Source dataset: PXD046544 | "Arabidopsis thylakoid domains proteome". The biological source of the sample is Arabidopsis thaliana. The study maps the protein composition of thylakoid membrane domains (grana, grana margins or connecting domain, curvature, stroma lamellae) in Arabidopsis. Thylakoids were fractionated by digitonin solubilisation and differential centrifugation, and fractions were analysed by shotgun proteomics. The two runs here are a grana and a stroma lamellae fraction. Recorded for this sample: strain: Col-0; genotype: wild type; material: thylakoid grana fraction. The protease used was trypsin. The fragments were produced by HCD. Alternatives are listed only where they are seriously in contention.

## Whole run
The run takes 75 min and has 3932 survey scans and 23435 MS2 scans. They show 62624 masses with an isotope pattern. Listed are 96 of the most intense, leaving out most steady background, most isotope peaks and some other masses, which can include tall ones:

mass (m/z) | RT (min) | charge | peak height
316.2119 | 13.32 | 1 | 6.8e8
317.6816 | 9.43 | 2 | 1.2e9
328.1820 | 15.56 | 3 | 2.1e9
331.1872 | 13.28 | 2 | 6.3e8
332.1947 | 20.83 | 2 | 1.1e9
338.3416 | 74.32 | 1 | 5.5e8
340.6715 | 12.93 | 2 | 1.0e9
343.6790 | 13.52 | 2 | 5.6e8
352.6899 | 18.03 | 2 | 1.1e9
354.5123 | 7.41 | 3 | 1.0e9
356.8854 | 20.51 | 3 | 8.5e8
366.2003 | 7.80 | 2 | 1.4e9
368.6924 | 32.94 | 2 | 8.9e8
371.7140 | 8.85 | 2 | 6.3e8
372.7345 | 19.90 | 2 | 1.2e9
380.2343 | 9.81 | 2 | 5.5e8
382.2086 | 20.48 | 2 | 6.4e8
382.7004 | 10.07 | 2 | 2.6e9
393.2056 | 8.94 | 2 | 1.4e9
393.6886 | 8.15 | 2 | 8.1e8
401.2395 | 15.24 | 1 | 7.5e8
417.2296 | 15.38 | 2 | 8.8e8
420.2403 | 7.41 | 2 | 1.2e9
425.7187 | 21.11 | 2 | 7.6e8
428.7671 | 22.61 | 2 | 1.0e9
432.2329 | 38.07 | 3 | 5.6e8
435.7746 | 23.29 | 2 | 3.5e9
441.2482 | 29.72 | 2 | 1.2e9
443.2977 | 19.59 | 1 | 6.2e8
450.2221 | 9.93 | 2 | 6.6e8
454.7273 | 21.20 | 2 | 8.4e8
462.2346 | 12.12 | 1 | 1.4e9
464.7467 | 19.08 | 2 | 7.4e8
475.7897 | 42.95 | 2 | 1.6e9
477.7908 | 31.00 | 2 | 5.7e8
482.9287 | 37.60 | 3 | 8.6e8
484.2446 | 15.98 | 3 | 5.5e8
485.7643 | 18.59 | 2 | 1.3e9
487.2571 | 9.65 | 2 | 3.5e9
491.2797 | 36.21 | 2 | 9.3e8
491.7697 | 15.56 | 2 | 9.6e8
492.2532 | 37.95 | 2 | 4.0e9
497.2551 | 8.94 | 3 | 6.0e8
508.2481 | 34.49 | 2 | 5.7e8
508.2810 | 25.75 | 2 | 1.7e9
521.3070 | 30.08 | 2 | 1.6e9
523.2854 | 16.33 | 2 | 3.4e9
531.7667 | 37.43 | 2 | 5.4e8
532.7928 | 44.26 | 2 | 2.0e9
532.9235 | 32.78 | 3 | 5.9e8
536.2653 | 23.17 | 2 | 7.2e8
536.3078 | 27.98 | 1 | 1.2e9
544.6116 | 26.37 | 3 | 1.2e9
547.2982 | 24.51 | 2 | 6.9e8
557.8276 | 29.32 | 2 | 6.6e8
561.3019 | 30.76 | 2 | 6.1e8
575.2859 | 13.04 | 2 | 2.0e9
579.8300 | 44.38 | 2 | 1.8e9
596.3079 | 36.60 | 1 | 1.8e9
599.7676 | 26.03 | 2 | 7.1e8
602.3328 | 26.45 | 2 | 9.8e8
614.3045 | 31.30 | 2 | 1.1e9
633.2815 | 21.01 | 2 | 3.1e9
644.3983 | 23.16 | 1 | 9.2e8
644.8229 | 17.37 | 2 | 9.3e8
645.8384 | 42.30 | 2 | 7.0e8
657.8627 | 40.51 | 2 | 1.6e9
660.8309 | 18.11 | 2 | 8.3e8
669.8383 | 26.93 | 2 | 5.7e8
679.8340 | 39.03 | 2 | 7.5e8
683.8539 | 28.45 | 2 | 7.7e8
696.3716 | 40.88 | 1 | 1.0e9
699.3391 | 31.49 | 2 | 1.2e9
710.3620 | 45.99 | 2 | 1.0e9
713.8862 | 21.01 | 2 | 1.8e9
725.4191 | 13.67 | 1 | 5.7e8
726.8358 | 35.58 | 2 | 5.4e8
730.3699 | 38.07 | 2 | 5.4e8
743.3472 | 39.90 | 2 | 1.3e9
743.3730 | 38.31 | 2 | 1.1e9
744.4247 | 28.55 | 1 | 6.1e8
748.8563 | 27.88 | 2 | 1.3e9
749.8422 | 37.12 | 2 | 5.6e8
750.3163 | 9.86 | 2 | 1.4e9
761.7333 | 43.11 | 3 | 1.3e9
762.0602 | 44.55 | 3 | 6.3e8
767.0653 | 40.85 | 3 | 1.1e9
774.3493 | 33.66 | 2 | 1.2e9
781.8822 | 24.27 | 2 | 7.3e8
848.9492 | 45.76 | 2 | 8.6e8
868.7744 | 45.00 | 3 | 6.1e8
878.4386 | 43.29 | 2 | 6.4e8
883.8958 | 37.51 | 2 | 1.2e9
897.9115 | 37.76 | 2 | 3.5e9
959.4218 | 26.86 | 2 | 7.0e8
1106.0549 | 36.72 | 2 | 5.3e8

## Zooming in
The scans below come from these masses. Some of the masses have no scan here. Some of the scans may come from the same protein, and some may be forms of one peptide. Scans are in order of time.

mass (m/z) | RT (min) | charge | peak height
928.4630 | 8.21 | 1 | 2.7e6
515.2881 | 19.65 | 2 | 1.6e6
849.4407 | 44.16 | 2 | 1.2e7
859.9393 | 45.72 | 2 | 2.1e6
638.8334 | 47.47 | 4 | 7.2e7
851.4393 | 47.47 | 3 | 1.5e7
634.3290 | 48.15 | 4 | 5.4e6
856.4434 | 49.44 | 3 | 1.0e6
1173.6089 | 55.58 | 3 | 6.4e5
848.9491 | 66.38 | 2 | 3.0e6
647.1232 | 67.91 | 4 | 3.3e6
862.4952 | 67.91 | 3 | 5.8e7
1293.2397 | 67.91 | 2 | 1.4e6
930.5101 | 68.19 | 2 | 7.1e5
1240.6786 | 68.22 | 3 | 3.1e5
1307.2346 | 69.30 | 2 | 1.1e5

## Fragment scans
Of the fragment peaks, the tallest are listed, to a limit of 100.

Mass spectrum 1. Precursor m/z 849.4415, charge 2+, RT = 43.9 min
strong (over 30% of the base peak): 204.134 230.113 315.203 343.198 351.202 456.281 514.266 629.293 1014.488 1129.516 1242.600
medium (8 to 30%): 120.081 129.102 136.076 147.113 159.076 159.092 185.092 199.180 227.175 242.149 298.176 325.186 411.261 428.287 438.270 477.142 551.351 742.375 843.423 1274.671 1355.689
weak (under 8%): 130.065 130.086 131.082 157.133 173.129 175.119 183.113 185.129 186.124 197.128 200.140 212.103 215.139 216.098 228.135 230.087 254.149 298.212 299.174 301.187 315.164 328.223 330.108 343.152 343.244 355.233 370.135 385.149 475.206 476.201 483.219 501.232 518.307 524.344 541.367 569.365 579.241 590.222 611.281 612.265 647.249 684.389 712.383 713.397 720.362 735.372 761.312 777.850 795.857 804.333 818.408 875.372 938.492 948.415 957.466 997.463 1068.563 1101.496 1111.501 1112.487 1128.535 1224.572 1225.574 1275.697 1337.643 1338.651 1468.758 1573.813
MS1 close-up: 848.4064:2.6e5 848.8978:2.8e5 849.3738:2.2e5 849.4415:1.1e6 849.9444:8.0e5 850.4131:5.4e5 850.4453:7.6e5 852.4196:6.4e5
Peaks accounted for: 120.081: imm F, 129.102: y1-H2O, 130.086: y1-NH3, 131.082: a2, 136.076: imm Y, 147.113: y1, 157.133: AL-CO internal, 159.076: b2, 185.129: AL internal, 186.124: y2-H2O, 197.128: TL-H2O internal, 199.180: LL-CO internal, 204.134: y2, 212.103: b3-H2O, 215.139: TL internal, 216.098: NT internal, 227.175: LL internal, 230.113: b3, 242.149: GAL internal, 298.212: ALL internal, 315.203: a4, 325.186: b4-H2O, 343.198: b4, 351.202: y3, 355.233: GALL internal, 428.287: a5, 438.270: b5-H2O, 456.281: b5, 514.266: y4, 541.367: a6, 551.351: b6-H2O, 569.365: b6, 612.265: y5-NH3, 629.293: y5, 684.389: b7, 742.375: y6, 843.423: y7, 938.492: b10-H2O, 957.466: y8, 997.463: y9-NH3, 1014.488: y9, 1111.501: y10-H2O, 1112.487: y10-NH3, 1129.516: y10, 1225.574: y11-NH3, 1242.600: y11, 1338.651: y12-NH3, 1355.689: y12, 1468.758: y13
Leading candidate: TGALLLDGNTLN(+0.98)YFGK (secure)

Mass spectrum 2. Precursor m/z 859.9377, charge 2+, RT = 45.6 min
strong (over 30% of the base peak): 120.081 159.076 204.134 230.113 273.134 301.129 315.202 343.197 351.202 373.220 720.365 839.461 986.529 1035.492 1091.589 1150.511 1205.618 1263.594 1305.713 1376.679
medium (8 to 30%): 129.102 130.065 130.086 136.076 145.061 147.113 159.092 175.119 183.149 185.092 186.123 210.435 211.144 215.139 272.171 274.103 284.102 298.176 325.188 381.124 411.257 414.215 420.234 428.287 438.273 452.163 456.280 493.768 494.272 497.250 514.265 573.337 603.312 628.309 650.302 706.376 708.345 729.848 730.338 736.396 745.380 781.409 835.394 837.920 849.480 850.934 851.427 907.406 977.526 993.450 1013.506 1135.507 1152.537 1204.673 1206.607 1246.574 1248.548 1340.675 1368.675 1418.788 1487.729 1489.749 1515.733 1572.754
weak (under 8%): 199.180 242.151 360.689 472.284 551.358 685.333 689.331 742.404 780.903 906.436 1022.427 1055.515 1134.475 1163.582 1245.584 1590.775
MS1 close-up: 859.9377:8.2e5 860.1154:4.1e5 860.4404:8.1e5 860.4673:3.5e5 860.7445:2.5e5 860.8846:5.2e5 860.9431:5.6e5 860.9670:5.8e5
Relative to scan 1, the neutral mass is about 20.99 Da heavier. Shared peaks include scan 1's b2, b3, b4, b5, y1, y2, y3 and y4. Shifted by that mass: scan 1's y10 to 1150.511, y11 to 1263.594, y12 to 1376.679.
Peaks accounted for: 120.081: imm F, 129.102: y1-H2O, 130.086: y1-NH3, 136.076: imm Y, 147.113: y1, 159.076: b2, 186.123: y2-H2O, 204.134: y2, 215.139: TL internal, 230.113: b3, 242.151: GAL internal, 315.202: a4, 325.188: b4-H2O, 343.197: b4, 351.202: y3, 428.287: a5, 438.273: b5-H2O, 456.280: b5, 514.265: y4, 551.358: b6-H2O, 628.309: y5, 706.376: b7, 745.380: y13^2, 780.903: y14^2, 781.409: y14^2 M+1, 850.934: parent-H2O^2, 851.427: parent-NH3^2, 1013.506: y9, 1150.511: y10, 1205.618: b12, 1245.584: y11-H2O, 1246.574: y11-NH3, 1263.594: y11, 1340.675: a13, 1368.675: b13, 1376.679: y12, 1515.733: b14, 1572.754: b15
Leading candidate: TGALLLDGNTLNYFGK, carrying a sodium ion in place of a proton (+21.982 Da) at an undetermined site (probable)

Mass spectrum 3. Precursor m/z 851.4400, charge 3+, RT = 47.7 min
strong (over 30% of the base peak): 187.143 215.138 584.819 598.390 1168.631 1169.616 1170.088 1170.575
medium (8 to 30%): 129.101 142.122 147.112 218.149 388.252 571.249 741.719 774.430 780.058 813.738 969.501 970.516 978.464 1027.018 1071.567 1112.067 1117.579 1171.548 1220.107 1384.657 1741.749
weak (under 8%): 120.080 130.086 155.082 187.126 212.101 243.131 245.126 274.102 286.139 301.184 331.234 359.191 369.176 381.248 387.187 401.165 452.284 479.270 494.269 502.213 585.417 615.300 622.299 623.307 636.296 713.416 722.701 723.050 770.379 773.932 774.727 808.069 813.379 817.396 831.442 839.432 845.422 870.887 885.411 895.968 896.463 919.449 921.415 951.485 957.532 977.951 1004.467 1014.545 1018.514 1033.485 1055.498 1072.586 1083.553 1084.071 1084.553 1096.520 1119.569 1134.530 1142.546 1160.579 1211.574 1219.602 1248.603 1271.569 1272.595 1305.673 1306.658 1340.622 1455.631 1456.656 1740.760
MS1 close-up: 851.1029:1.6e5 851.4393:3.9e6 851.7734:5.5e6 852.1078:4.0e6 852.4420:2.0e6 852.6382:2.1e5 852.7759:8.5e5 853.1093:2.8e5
Peaks accounted for: 120.080: imm F, 129.101: y1-H2O, 130.086: y1-NH3, 147.112: y1, 155.082: PG internal, 187.143: a2, 212.101: PGG internal, 215.138: b2, 218.149: y2, 245.126: PF internal, 274.102: TN(+0.98)G internal, 286.139: N(+0.98)GL internal, 331.234: y3, 359.191: a4, 369.176: b4-H2O, 381.248: PLGL internal, 387.187: b4, 388.252: y4, 401.165: N(+0.98)GLD internal, 452.284: PLGLA internal, 479.270: y9^2, 494.269: DKLH internal, 571.249: PGGPFD internal, 584.819: y12^2, 598.390: y6, 615.300: b6, 713.416: y7, 741.719: y21^3, 773.932: y15^2, 774.430: y15^2 M+1, 780.058: y22^3, 813.738: y23^3, 831.442: y16^2, 845.422: parent-H2O^3, 895.968: y17^2, 896.463: y17^2 M+1, 957.532: y9, 969.501: y18^2, 977.951: b18^2, 1014.545: y10, 1018.514: y19-NH3^2, 1027.018: y19^2, 1071.567: y11, 1083.553: y20^2, 1112.067: y21^2, 1134.530: b10, 1160.579: y22-H2O^2, 1168.631: y12, 1211.574: y23-NH3^2, 1220.107: y23^2, 1305.673: y13, 1384.657: b12
Leading candidate: ITN(+0.98)GLDFEDKLHPGGPFDPLGLAK (secure)

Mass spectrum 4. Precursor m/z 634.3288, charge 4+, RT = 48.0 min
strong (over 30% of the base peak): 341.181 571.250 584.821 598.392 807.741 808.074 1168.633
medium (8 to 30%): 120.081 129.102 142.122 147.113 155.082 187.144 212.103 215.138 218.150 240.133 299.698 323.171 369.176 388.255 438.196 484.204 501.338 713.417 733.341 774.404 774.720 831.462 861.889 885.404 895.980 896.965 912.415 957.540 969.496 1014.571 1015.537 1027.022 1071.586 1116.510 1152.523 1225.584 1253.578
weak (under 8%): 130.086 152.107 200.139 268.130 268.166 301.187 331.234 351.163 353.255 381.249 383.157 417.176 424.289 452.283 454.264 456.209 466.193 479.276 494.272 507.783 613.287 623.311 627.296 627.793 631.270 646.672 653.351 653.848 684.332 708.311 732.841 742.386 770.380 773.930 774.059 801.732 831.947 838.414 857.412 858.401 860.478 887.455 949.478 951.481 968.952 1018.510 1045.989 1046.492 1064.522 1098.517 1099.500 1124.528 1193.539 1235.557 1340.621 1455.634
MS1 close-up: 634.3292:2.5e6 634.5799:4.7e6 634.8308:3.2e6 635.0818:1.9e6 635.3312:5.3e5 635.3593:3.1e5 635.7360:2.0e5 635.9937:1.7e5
Compared with scan 3, the neutral mass is about 18.01 Da lighter. Shared peaks include that scan's y9^2, y11, y12, y12^2, y15^2, y17^2, y18^2 and y19^2. Moved by the same mass, divided by the ion's charge: scan 3's b4 to 369.176, b10 to 1116.510, b18^2 to 968.952, y22^3 to 774.059, y23^3 to 807.741.
Peaks accounted for: 120.081: imm F, 129.102: y1-H2O, 130.086: y1-NH3, 147.113: y1, 155.082: PG internal, 187.144: a2, 200.139: y2-H2O, 212.103: PGG internal, 215.138: b2, 218.150: y2, 268.130: N(-17.03)GL internal, 268.166: PLG internal, 299.698: y6^2, 331.234: y3, 341.181: a4, 351.163: b4-H2O, 369.176: b4, 381.249: PLGL internal, 383.157: N(-17.03)GLD internal, 388.255: y4, 417.176: GPFD internal, 452.283: PLGLA internal, 479.276: y9^2, 494.272: DKLH internal, 501.338: y5, 507.783: y10^2, 571.250: PGGPFD internal, 584.821: y12^2, 598.392: y6, 646.672: y18^3, 653.351: y13^2, 653.848: y13^2 M+1, 713.417: y7, 773.930: y15^2, 774.059: y22^3, 807.741: y23^3, 808.074: y23^3 M+1, 831.462: y16^2, 860.478: y8, 887.455: y17-NH3^2, 895.980: y17^2, 957.540: y9, 968.952: b18^2, 969.496: y18^2, 1014.571: y10, 1018.510: y19-NH3^2, 1027.022: y19^2, 1071.586: y11, 1098.517: b10-H2O, 1099.500: b10-NH3, 1116.510: b10, 1168.633: y12
Leading candidate: ITN(-17.03)GLDFEDKLHPGGPFDPLGLAK (favoured)

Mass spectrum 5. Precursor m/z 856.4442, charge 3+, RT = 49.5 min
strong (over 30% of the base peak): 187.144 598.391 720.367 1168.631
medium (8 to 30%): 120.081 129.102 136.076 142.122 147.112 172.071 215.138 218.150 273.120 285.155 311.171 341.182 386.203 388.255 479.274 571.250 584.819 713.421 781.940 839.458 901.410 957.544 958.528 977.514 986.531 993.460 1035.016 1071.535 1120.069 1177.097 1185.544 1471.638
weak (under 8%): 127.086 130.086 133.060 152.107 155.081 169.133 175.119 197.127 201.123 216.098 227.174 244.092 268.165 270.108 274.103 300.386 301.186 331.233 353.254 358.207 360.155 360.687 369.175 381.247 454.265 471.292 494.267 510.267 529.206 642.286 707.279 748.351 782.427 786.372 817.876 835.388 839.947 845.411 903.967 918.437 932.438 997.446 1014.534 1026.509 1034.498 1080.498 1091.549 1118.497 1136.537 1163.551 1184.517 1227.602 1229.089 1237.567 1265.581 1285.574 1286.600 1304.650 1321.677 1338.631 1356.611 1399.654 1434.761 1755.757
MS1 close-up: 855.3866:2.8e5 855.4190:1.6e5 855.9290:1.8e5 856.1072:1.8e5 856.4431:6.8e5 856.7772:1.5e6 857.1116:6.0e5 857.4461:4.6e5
Relative to scan 3, this peptide measures about 15.01 Da heavier. The peaks in common include that scan's y3, y4, y6, y7, y9, y9^2, y12 and y12^2. Shifted by that mass, divided by the ion's charge: that scan's y23^2 to 1227.602.
Peaks accounted for: 120.081: imm F, 127.086: PG-CO internal, 129.102: y1-H2O, 130.086: y1-NH3, 147.112: y1, 155.081: PG internal, 172.071: NG internal, 187.144: a2, 197.127: b2-H2O, 201.123: y2-NH3, 215.138: b2, 216.098: TN internal, 218.150: y2, 268.165: PLG internal, 273.120: TNG internal, 285.155: NGL internal, 301.186: a3, 311.171: b3-H2O, 331.233: y3, 358.207: a4, 360.155: PFD internal, 369.175: b4-NH3, 381.247: PLGL internal, 386.203: b4, 388.255: y4, 479.274: y9^2, 510.267: DKLH(+15.99) internal, 571.250: PGGPFD internal, 584.819: y12^2, 598.391: y6, 713.421: y7, 781.940: y15^2, 839.458: y16^2, 845.411: b16-H2O^2, 903.967: y17^2, 957.544: y9, 977.514: y18^2, 1026.509: y19-NH3^2, 1035.016: y19^2, 1091.549: y20^2, 1120.069: y21^2, 1168.631: y12, 1177.097: y22^2, 1227.602: y23^2, 1304.650: y13-NH3, 1321.677: y13, 1434.761: y14
Leading candidate: ITNGLDFEDKLH(+15.99)PGGPFDPLGLAK (probable)

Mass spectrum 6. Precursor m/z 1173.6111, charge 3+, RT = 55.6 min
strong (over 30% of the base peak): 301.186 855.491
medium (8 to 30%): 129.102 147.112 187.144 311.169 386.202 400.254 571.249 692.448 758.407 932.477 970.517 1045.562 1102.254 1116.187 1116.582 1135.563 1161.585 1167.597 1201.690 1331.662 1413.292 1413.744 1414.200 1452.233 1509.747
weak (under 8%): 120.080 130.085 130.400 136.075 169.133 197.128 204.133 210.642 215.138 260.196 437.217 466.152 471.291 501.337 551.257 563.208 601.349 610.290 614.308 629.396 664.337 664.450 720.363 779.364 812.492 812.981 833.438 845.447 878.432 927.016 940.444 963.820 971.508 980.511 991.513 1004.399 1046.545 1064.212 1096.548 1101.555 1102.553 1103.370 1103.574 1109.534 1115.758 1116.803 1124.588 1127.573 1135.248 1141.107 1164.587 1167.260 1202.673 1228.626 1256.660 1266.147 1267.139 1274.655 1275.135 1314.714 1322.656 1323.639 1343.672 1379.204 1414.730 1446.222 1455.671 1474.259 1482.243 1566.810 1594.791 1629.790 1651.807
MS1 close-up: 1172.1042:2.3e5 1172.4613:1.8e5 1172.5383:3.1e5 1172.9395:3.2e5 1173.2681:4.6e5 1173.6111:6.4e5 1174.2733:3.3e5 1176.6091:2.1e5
Peaks accounted for: 120.080: imm F, 129.102: y1-H2O, 130.085: y1-NH3, 147.112: y1, 187.144: y3^2, 197.128: b2-H2O, 215.138: b2, 260.196: y2, 301.186: a3, 311.169: b3-H2O, 386.202: b4, 501.337: y5, 614.308: b6, 629.396: y6, 855.491: y8, 970.517: y9, 1064.212: y30^3, 1167.597: parent-H2O^3, 1228.626: b11-H2O, 1266.147: b24-H2O^2, 1509.747: b28^2
Leading candidate: ITNGLDFEDKLHP(+15.99)GGPFDPLGLAKDPEQGALLK (outside chance); or ITNGLDFEDKLHPGGPFDP(+15.99)LGLAKDPEQGALLK (outside chance); or ITNGLDFEDKLHPGGP(+15.99)FDPLGLAKDPEQGALLK (outside chance)
The site of the modification is ambiguous.

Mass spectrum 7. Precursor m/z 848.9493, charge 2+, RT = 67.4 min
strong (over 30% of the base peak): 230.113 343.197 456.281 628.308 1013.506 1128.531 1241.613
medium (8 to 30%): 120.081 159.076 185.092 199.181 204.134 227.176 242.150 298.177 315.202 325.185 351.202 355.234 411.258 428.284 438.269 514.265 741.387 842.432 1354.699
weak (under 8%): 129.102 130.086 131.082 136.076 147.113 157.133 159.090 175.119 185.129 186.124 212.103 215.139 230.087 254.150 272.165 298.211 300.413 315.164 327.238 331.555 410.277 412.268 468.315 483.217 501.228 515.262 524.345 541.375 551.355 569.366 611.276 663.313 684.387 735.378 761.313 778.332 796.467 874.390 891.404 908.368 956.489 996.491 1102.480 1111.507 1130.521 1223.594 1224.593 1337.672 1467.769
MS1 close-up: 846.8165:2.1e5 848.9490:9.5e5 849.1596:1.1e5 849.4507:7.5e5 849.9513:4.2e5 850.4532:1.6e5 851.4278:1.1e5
Against scan 1, the neutral mass is about 0.98 Da lighter. The peaks in common include that scan's b4, b5, b6, b7, y1, y2, y3 and y4. Moved by the same mass: that scan's y5 to 628.308, y6 to 741.387, y7 to 842.432, y9 to 1013.506, y10 to 1128.531.
Peaks accounted for: 120.081: imm F, 129.102: y1-H2O, 130.086: y1-NH3, 131.082: a2, 136.076: imm Y, 147.113: y1, 157.133: AL-CO internal, 159.076: b2, 185.129: AL internal, 186.124: y2-H2O, 199.181: LL-CO internal, 204.134: y2, 212.103: b3-H2O, 215.139: TL internal, 227.176: LL internal, 230.113: b3, 242.150: GAL internal, 298.211: ALL internal, 315.202: a4, 325.185: b4-H2O, 343.197: b4, 351.202: y3, 355.234: GALL internal, 428.284: a5, 438.269: b5-H2O, 456.281: b5, 514.265: y4, 551.355: b6-H2O, 569.366: b6, 611.276: y5-NH3, 628.308: y5, 684.387: b7, 741.387: y6, 842.432: y7, 1013.506: y9, 1111.507: y10-NH3, 1128.531: y10, 1223.594: y11-H2O, 1224.593: y11-NH3, 1241.613: y11, 1337.672: y12-NH3, 1354.699: y12, 1467.769: y13
Leading candidate: TGALLLDGNTLNYFGK (secure)

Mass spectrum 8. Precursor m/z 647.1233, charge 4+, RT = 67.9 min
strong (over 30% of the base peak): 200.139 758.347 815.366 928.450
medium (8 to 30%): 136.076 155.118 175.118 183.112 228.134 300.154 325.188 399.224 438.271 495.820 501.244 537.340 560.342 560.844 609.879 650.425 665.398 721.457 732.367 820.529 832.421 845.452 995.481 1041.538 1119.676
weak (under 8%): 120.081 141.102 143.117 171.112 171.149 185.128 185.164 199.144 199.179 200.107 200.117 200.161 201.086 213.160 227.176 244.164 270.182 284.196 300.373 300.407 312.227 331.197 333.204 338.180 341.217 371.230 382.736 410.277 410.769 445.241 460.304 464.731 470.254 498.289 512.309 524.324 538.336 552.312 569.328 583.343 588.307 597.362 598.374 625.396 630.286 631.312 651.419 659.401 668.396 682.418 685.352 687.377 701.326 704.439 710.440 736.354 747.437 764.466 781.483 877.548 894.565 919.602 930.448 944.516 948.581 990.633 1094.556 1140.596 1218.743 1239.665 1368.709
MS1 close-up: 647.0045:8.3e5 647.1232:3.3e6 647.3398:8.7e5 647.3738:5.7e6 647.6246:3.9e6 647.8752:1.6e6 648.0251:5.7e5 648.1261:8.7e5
Peaks accounted for: 136.076: imm Y, 143.117: AV-CO internal, 171.112: AV internal, 171.149: VV-CO internal, 175.118: y1, 185.128: LA internal, 185.164: LV-CO internal, 199.144: VV internal, 199.179: LL-CO internal, 200.139: a2, 201.086: AE internal, 213.160: LV internal, 227.176: LL internal, 228.134: b2, 270.182: AVV internal, 284.196: VLA internal, 300.154: VAE internal, 312.227: VVL internal, 325.188: b3, 338.180: y2, 341.217: INL internal, 399.224: VVAE internal, 410.277: a4, 438.271: b4, 464.731: y8^2, 501.244: y3, 537.340: PINLV internal, 552.312: b5, 630.286: y4, 650.425: PINLVL internal, 665.398: b6, 701.326: y5, 747.437: b7-NH3, 758.347: y6, 764.466: b7, 815.366: y7, 877.548: b8, 928.450: y8, 948.581: b9, 1041.538: y9, 1140.596: y10, 1239.665: y11, 1368.709: y12
Leading candidate: NIPINLVLAVVAEVVLLGGAEYYR (secure)
Probable co-eluting peptide: KAQVEEFYVITWNSPK [z=3] - 244.164: y2, 331.197: y3, 445.241: y4, 685.352: b6, 732.367: y6, 832.421: b7, 845.452: y7, 944.516: y8, 995.481: b8, 1094.556: b9

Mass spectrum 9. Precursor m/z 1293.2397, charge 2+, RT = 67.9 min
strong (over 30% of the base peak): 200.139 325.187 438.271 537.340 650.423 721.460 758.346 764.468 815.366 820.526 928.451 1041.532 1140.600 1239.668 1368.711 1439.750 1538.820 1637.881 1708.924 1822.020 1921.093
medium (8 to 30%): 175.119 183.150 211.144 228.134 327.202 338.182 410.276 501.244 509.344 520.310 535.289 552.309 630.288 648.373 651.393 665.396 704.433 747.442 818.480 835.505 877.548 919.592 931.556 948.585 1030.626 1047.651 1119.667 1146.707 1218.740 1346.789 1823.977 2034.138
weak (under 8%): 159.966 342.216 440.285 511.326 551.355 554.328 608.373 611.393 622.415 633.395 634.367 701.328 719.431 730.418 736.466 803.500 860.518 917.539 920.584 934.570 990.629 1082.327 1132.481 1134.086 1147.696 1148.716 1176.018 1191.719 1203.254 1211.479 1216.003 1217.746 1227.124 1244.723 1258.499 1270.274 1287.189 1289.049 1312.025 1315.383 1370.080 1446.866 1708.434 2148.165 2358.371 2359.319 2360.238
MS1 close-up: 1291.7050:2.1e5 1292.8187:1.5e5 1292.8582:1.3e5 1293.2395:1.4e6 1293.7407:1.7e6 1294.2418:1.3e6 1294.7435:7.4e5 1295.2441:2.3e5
Same neutral mass as scan 8, in a different charge state and at about the same time. The peaks in common include scan 8's y5, y6, y7, y8, y9, y10, y11 and y12.
Peaks accounted for: 175.119: y1, 183.150: IP-CO internal, 200.139: a2, 211.144: IP internal, 228.134: b2, 325.187: b3, 327.202: NLV internal, 338.182: y2, 410.276: a4, 438.271: b4, 440.285: INLV internal, 501.244: y3, 535.289: b5-NH3, 537.340: PINLV internal, 552.309: b5, 630.288: y4, 648.373: b6-NH3, 650.423: PINLVL internal, 665.396: b6, 701.328: y5, 736.466: a7, 747.442: b7-NH3, 758.346: y6, 764.468: b7, 815.366: y7, 860.518: b8-NH3, 877.548: b8, 920.584: a9, 928.451: y8, 931.556: b9-NH3, 948.585: b9, 1030.626: b10-NH3, 1041.532: y9, 1047.651: b10, 1140.600: y10, 1217.746: b12, 1218.740: b12 M+1, 1239.668: y11, 1346.789: b13, 1368.711: y12, 1439.750: y13, 1538.820: y14, 1637.881: y15, 1708.924: y16, 1822.020: y17, 1921.093: y18, 2034.138: y19
Leading candidate: NIPINLVLAVVAEVVLLGGAEYYR (secure)

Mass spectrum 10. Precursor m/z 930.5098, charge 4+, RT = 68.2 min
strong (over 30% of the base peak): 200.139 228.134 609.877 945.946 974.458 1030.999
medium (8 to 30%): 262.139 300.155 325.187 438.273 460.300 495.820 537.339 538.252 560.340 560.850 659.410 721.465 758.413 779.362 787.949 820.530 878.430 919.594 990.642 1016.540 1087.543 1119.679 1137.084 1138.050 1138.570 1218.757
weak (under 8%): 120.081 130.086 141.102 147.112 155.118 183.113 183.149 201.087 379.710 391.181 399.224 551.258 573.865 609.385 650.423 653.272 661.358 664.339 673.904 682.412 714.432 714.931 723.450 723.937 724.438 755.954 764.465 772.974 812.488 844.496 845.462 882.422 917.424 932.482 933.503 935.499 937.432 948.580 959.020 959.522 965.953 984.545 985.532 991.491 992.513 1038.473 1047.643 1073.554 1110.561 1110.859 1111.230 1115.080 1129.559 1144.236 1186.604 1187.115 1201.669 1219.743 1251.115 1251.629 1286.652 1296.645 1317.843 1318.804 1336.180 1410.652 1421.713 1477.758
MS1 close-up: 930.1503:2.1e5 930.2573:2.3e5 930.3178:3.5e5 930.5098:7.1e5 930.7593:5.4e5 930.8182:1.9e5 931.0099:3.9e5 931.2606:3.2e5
Peaks accounted for: 120.081: imm F, 130.086: y1-NH3, 147.112: y1, 200.139: a2, 201.087: AE internal, 228.134: b2, 262.139: y2, 300.155: VAE internal, 325.187: b3, 391.181: y3, 399.224: VVAE internal, 438.273: b4, 537.339: PINLV internal, 538.252: y4, 650.423: PINLVL internal, 653.272: y5, 764.465: b7, 917.424: y15^2, 937.432: y8, 945.946: y16^2, 948.580: b9, 965.953: y17-NH3^2, 974.458: y17^2, 985.532: y27^3, 1030.999: y18^2, 1038.473: y9, 1047.643: b10, 1087.543: y19^2, 1137.084: y20^2, 1186.604: y21^2, 1187.115: y21^2 M+1, 1251.115: y22^2, 1286.652: y23^2, 1336.180: y24^2, 1477.758: y27^2
Leading candidate: NIPINLVLAVVAEVVLLGGAEYYRITNGLDFEDK picked at isotope +1 (secure)

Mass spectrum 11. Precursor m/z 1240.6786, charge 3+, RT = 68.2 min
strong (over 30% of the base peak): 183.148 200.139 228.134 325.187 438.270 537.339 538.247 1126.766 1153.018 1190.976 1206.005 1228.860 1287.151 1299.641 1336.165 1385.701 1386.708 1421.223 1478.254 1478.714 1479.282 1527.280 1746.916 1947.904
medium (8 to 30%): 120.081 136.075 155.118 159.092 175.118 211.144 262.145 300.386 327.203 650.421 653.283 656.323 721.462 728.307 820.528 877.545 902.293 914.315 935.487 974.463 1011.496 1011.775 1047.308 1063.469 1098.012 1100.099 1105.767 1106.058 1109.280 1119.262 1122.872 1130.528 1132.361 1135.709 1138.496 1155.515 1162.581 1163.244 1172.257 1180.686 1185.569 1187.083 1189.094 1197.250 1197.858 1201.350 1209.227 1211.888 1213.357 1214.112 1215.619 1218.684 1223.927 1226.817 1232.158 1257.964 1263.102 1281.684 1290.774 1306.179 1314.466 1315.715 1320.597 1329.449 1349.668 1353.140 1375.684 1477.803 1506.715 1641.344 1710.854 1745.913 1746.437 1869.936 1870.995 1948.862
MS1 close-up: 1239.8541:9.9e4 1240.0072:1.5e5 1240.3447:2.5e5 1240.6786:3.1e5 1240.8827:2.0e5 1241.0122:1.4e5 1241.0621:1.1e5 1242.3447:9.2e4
Peaks accounted for: 120.081: imm F, 136.075: imm Y, 200.139: a2, 228.134: b2, 262.145: y2, 325.187: b3, 327.203: NLV internal, 438.270: b4, 537.339: PINLV internal, 538.247: y4, 650.421: PINLVL internal, 653.283: y5, 877.545: b8, 974.463: y17^2, 1336.165: y24^2, 1385.701: y25^2, 1421.223: y26^2, 1477.803: y27^2, 1745.913: y32^2, 1947.904: y17
Leading candidate: NIPINLVLAVVAEVVLLGGAEYYRITNGLDFEDK picked at isotope +2 (probable)

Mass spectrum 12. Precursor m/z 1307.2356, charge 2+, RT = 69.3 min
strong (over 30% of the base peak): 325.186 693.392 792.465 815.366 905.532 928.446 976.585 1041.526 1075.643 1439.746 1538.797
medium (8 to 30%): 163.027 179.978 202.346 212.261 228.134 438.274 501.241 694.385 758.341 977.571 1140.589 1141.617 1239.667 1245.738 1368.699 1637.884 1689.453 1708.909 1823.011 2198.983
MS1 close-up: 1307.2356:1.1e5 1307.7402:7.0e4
Compared with scan 9, this peptide measures about 27.99 Da heavier. Shared peaks include scan 9's y9, y10, y11, y12, y13, y14, y15 and y16. Moved by the same mass: that scan's b6 to 693.392, b7 to 792.465, b8 to 905.532, b9 to 976.585, b10 to 1075.643.
Peaks accounted for: 228.134: a2, 325.186: a3, 501.241: y3, 693.392: b6, 758.341: y6, 792.465: b7, 815.366: y7, 905.532: b8, 928.446: y8, 976.585: b9, 1041.526: y9, 1075.643: b10, 1140.589: y10, 1239.667: y11, 1245.738: b12, 1368.699: y12, 1439.746: y13, 1538.797: y14, 1637.884: y15, 1708.909: y16
Leading candidate: (+27.99)-NIPINLVLAVVAEVVLLGGAEYYR (uncertain)

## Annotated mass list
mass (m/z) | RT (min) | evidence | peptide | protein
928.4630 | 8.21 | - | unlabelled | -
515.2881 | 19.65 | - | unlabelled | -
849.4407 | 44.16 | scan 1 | TGALLLDGNTLN(+0.98)YFGK | LHCB5
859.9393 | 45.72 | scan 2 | TGALLLDGNTLNYFGK and a sodium ion in place of a proton (+21.982 Da), position not fixed by the fragments | LHCB5
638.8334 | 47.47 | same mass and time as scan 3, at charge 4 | ITN(+0.98)GLDFEDKLHPGGPFDPLGLAK | LHCB5
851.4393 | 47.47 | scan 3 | ITN(+0.98)GLDFEDKLHPGGPFDPLGLAK | LHCB5
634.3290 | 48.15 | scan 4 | ITN(-17.03)GLDFEDKLHPGGPFDPLGLAK (uncertain) | LHCB5, if the peptide is right
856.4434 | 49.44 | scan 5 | ITNGLDFEDKLH(+15.99)PGGPFDPLGLAK | LHCB5
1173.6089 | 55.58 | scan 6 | ITNGLDFEDKLHP(+15.99)GGPFDPLGLAKDPEQGALLK (only a guess) | LHCB5, if the peptide is right
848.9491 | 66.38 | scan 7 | TGALLLDGNTLNYFGK | LHCB5
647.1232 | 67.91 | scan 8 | NIPINLVLAVVAEVVLLGGAEYYR | LHCB5
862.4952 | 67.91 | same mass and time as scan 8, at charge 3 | NIPINLVLAVVAEVVLLGGAEYYR | LHCB5
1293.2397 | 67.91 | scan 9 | NIPINLVLAVVAEVVLLGGAEYYR | LHCB5
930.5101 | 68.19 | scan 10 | NIPINLVLAVVAEVVLLGGAEYYRITNGLDFEDK picked at isotope +1 | LHCB5
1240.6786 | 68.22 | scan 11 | NIPINLVLAVVAEVVLLGGAEYYRITNGLDFEDK picked at isotope +2 | LHCB5
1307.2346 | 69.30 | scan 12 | (+27.99)-NIPINLVLAVVAEVVLLGGAEYYR (uncertain) | LHCB5, if the peptide is right

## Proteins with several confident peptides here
- Scans 1, 2, 3, 5, 7, 8, 9, 10 and 11: 4 peptides of Chlorophyll a-b binding protein CP26, chloroplastic (LHCB5, Q9XF89). These scans cover residues 150-213 of its 280 residues. Scans 4, 6 and 12 may belong here too.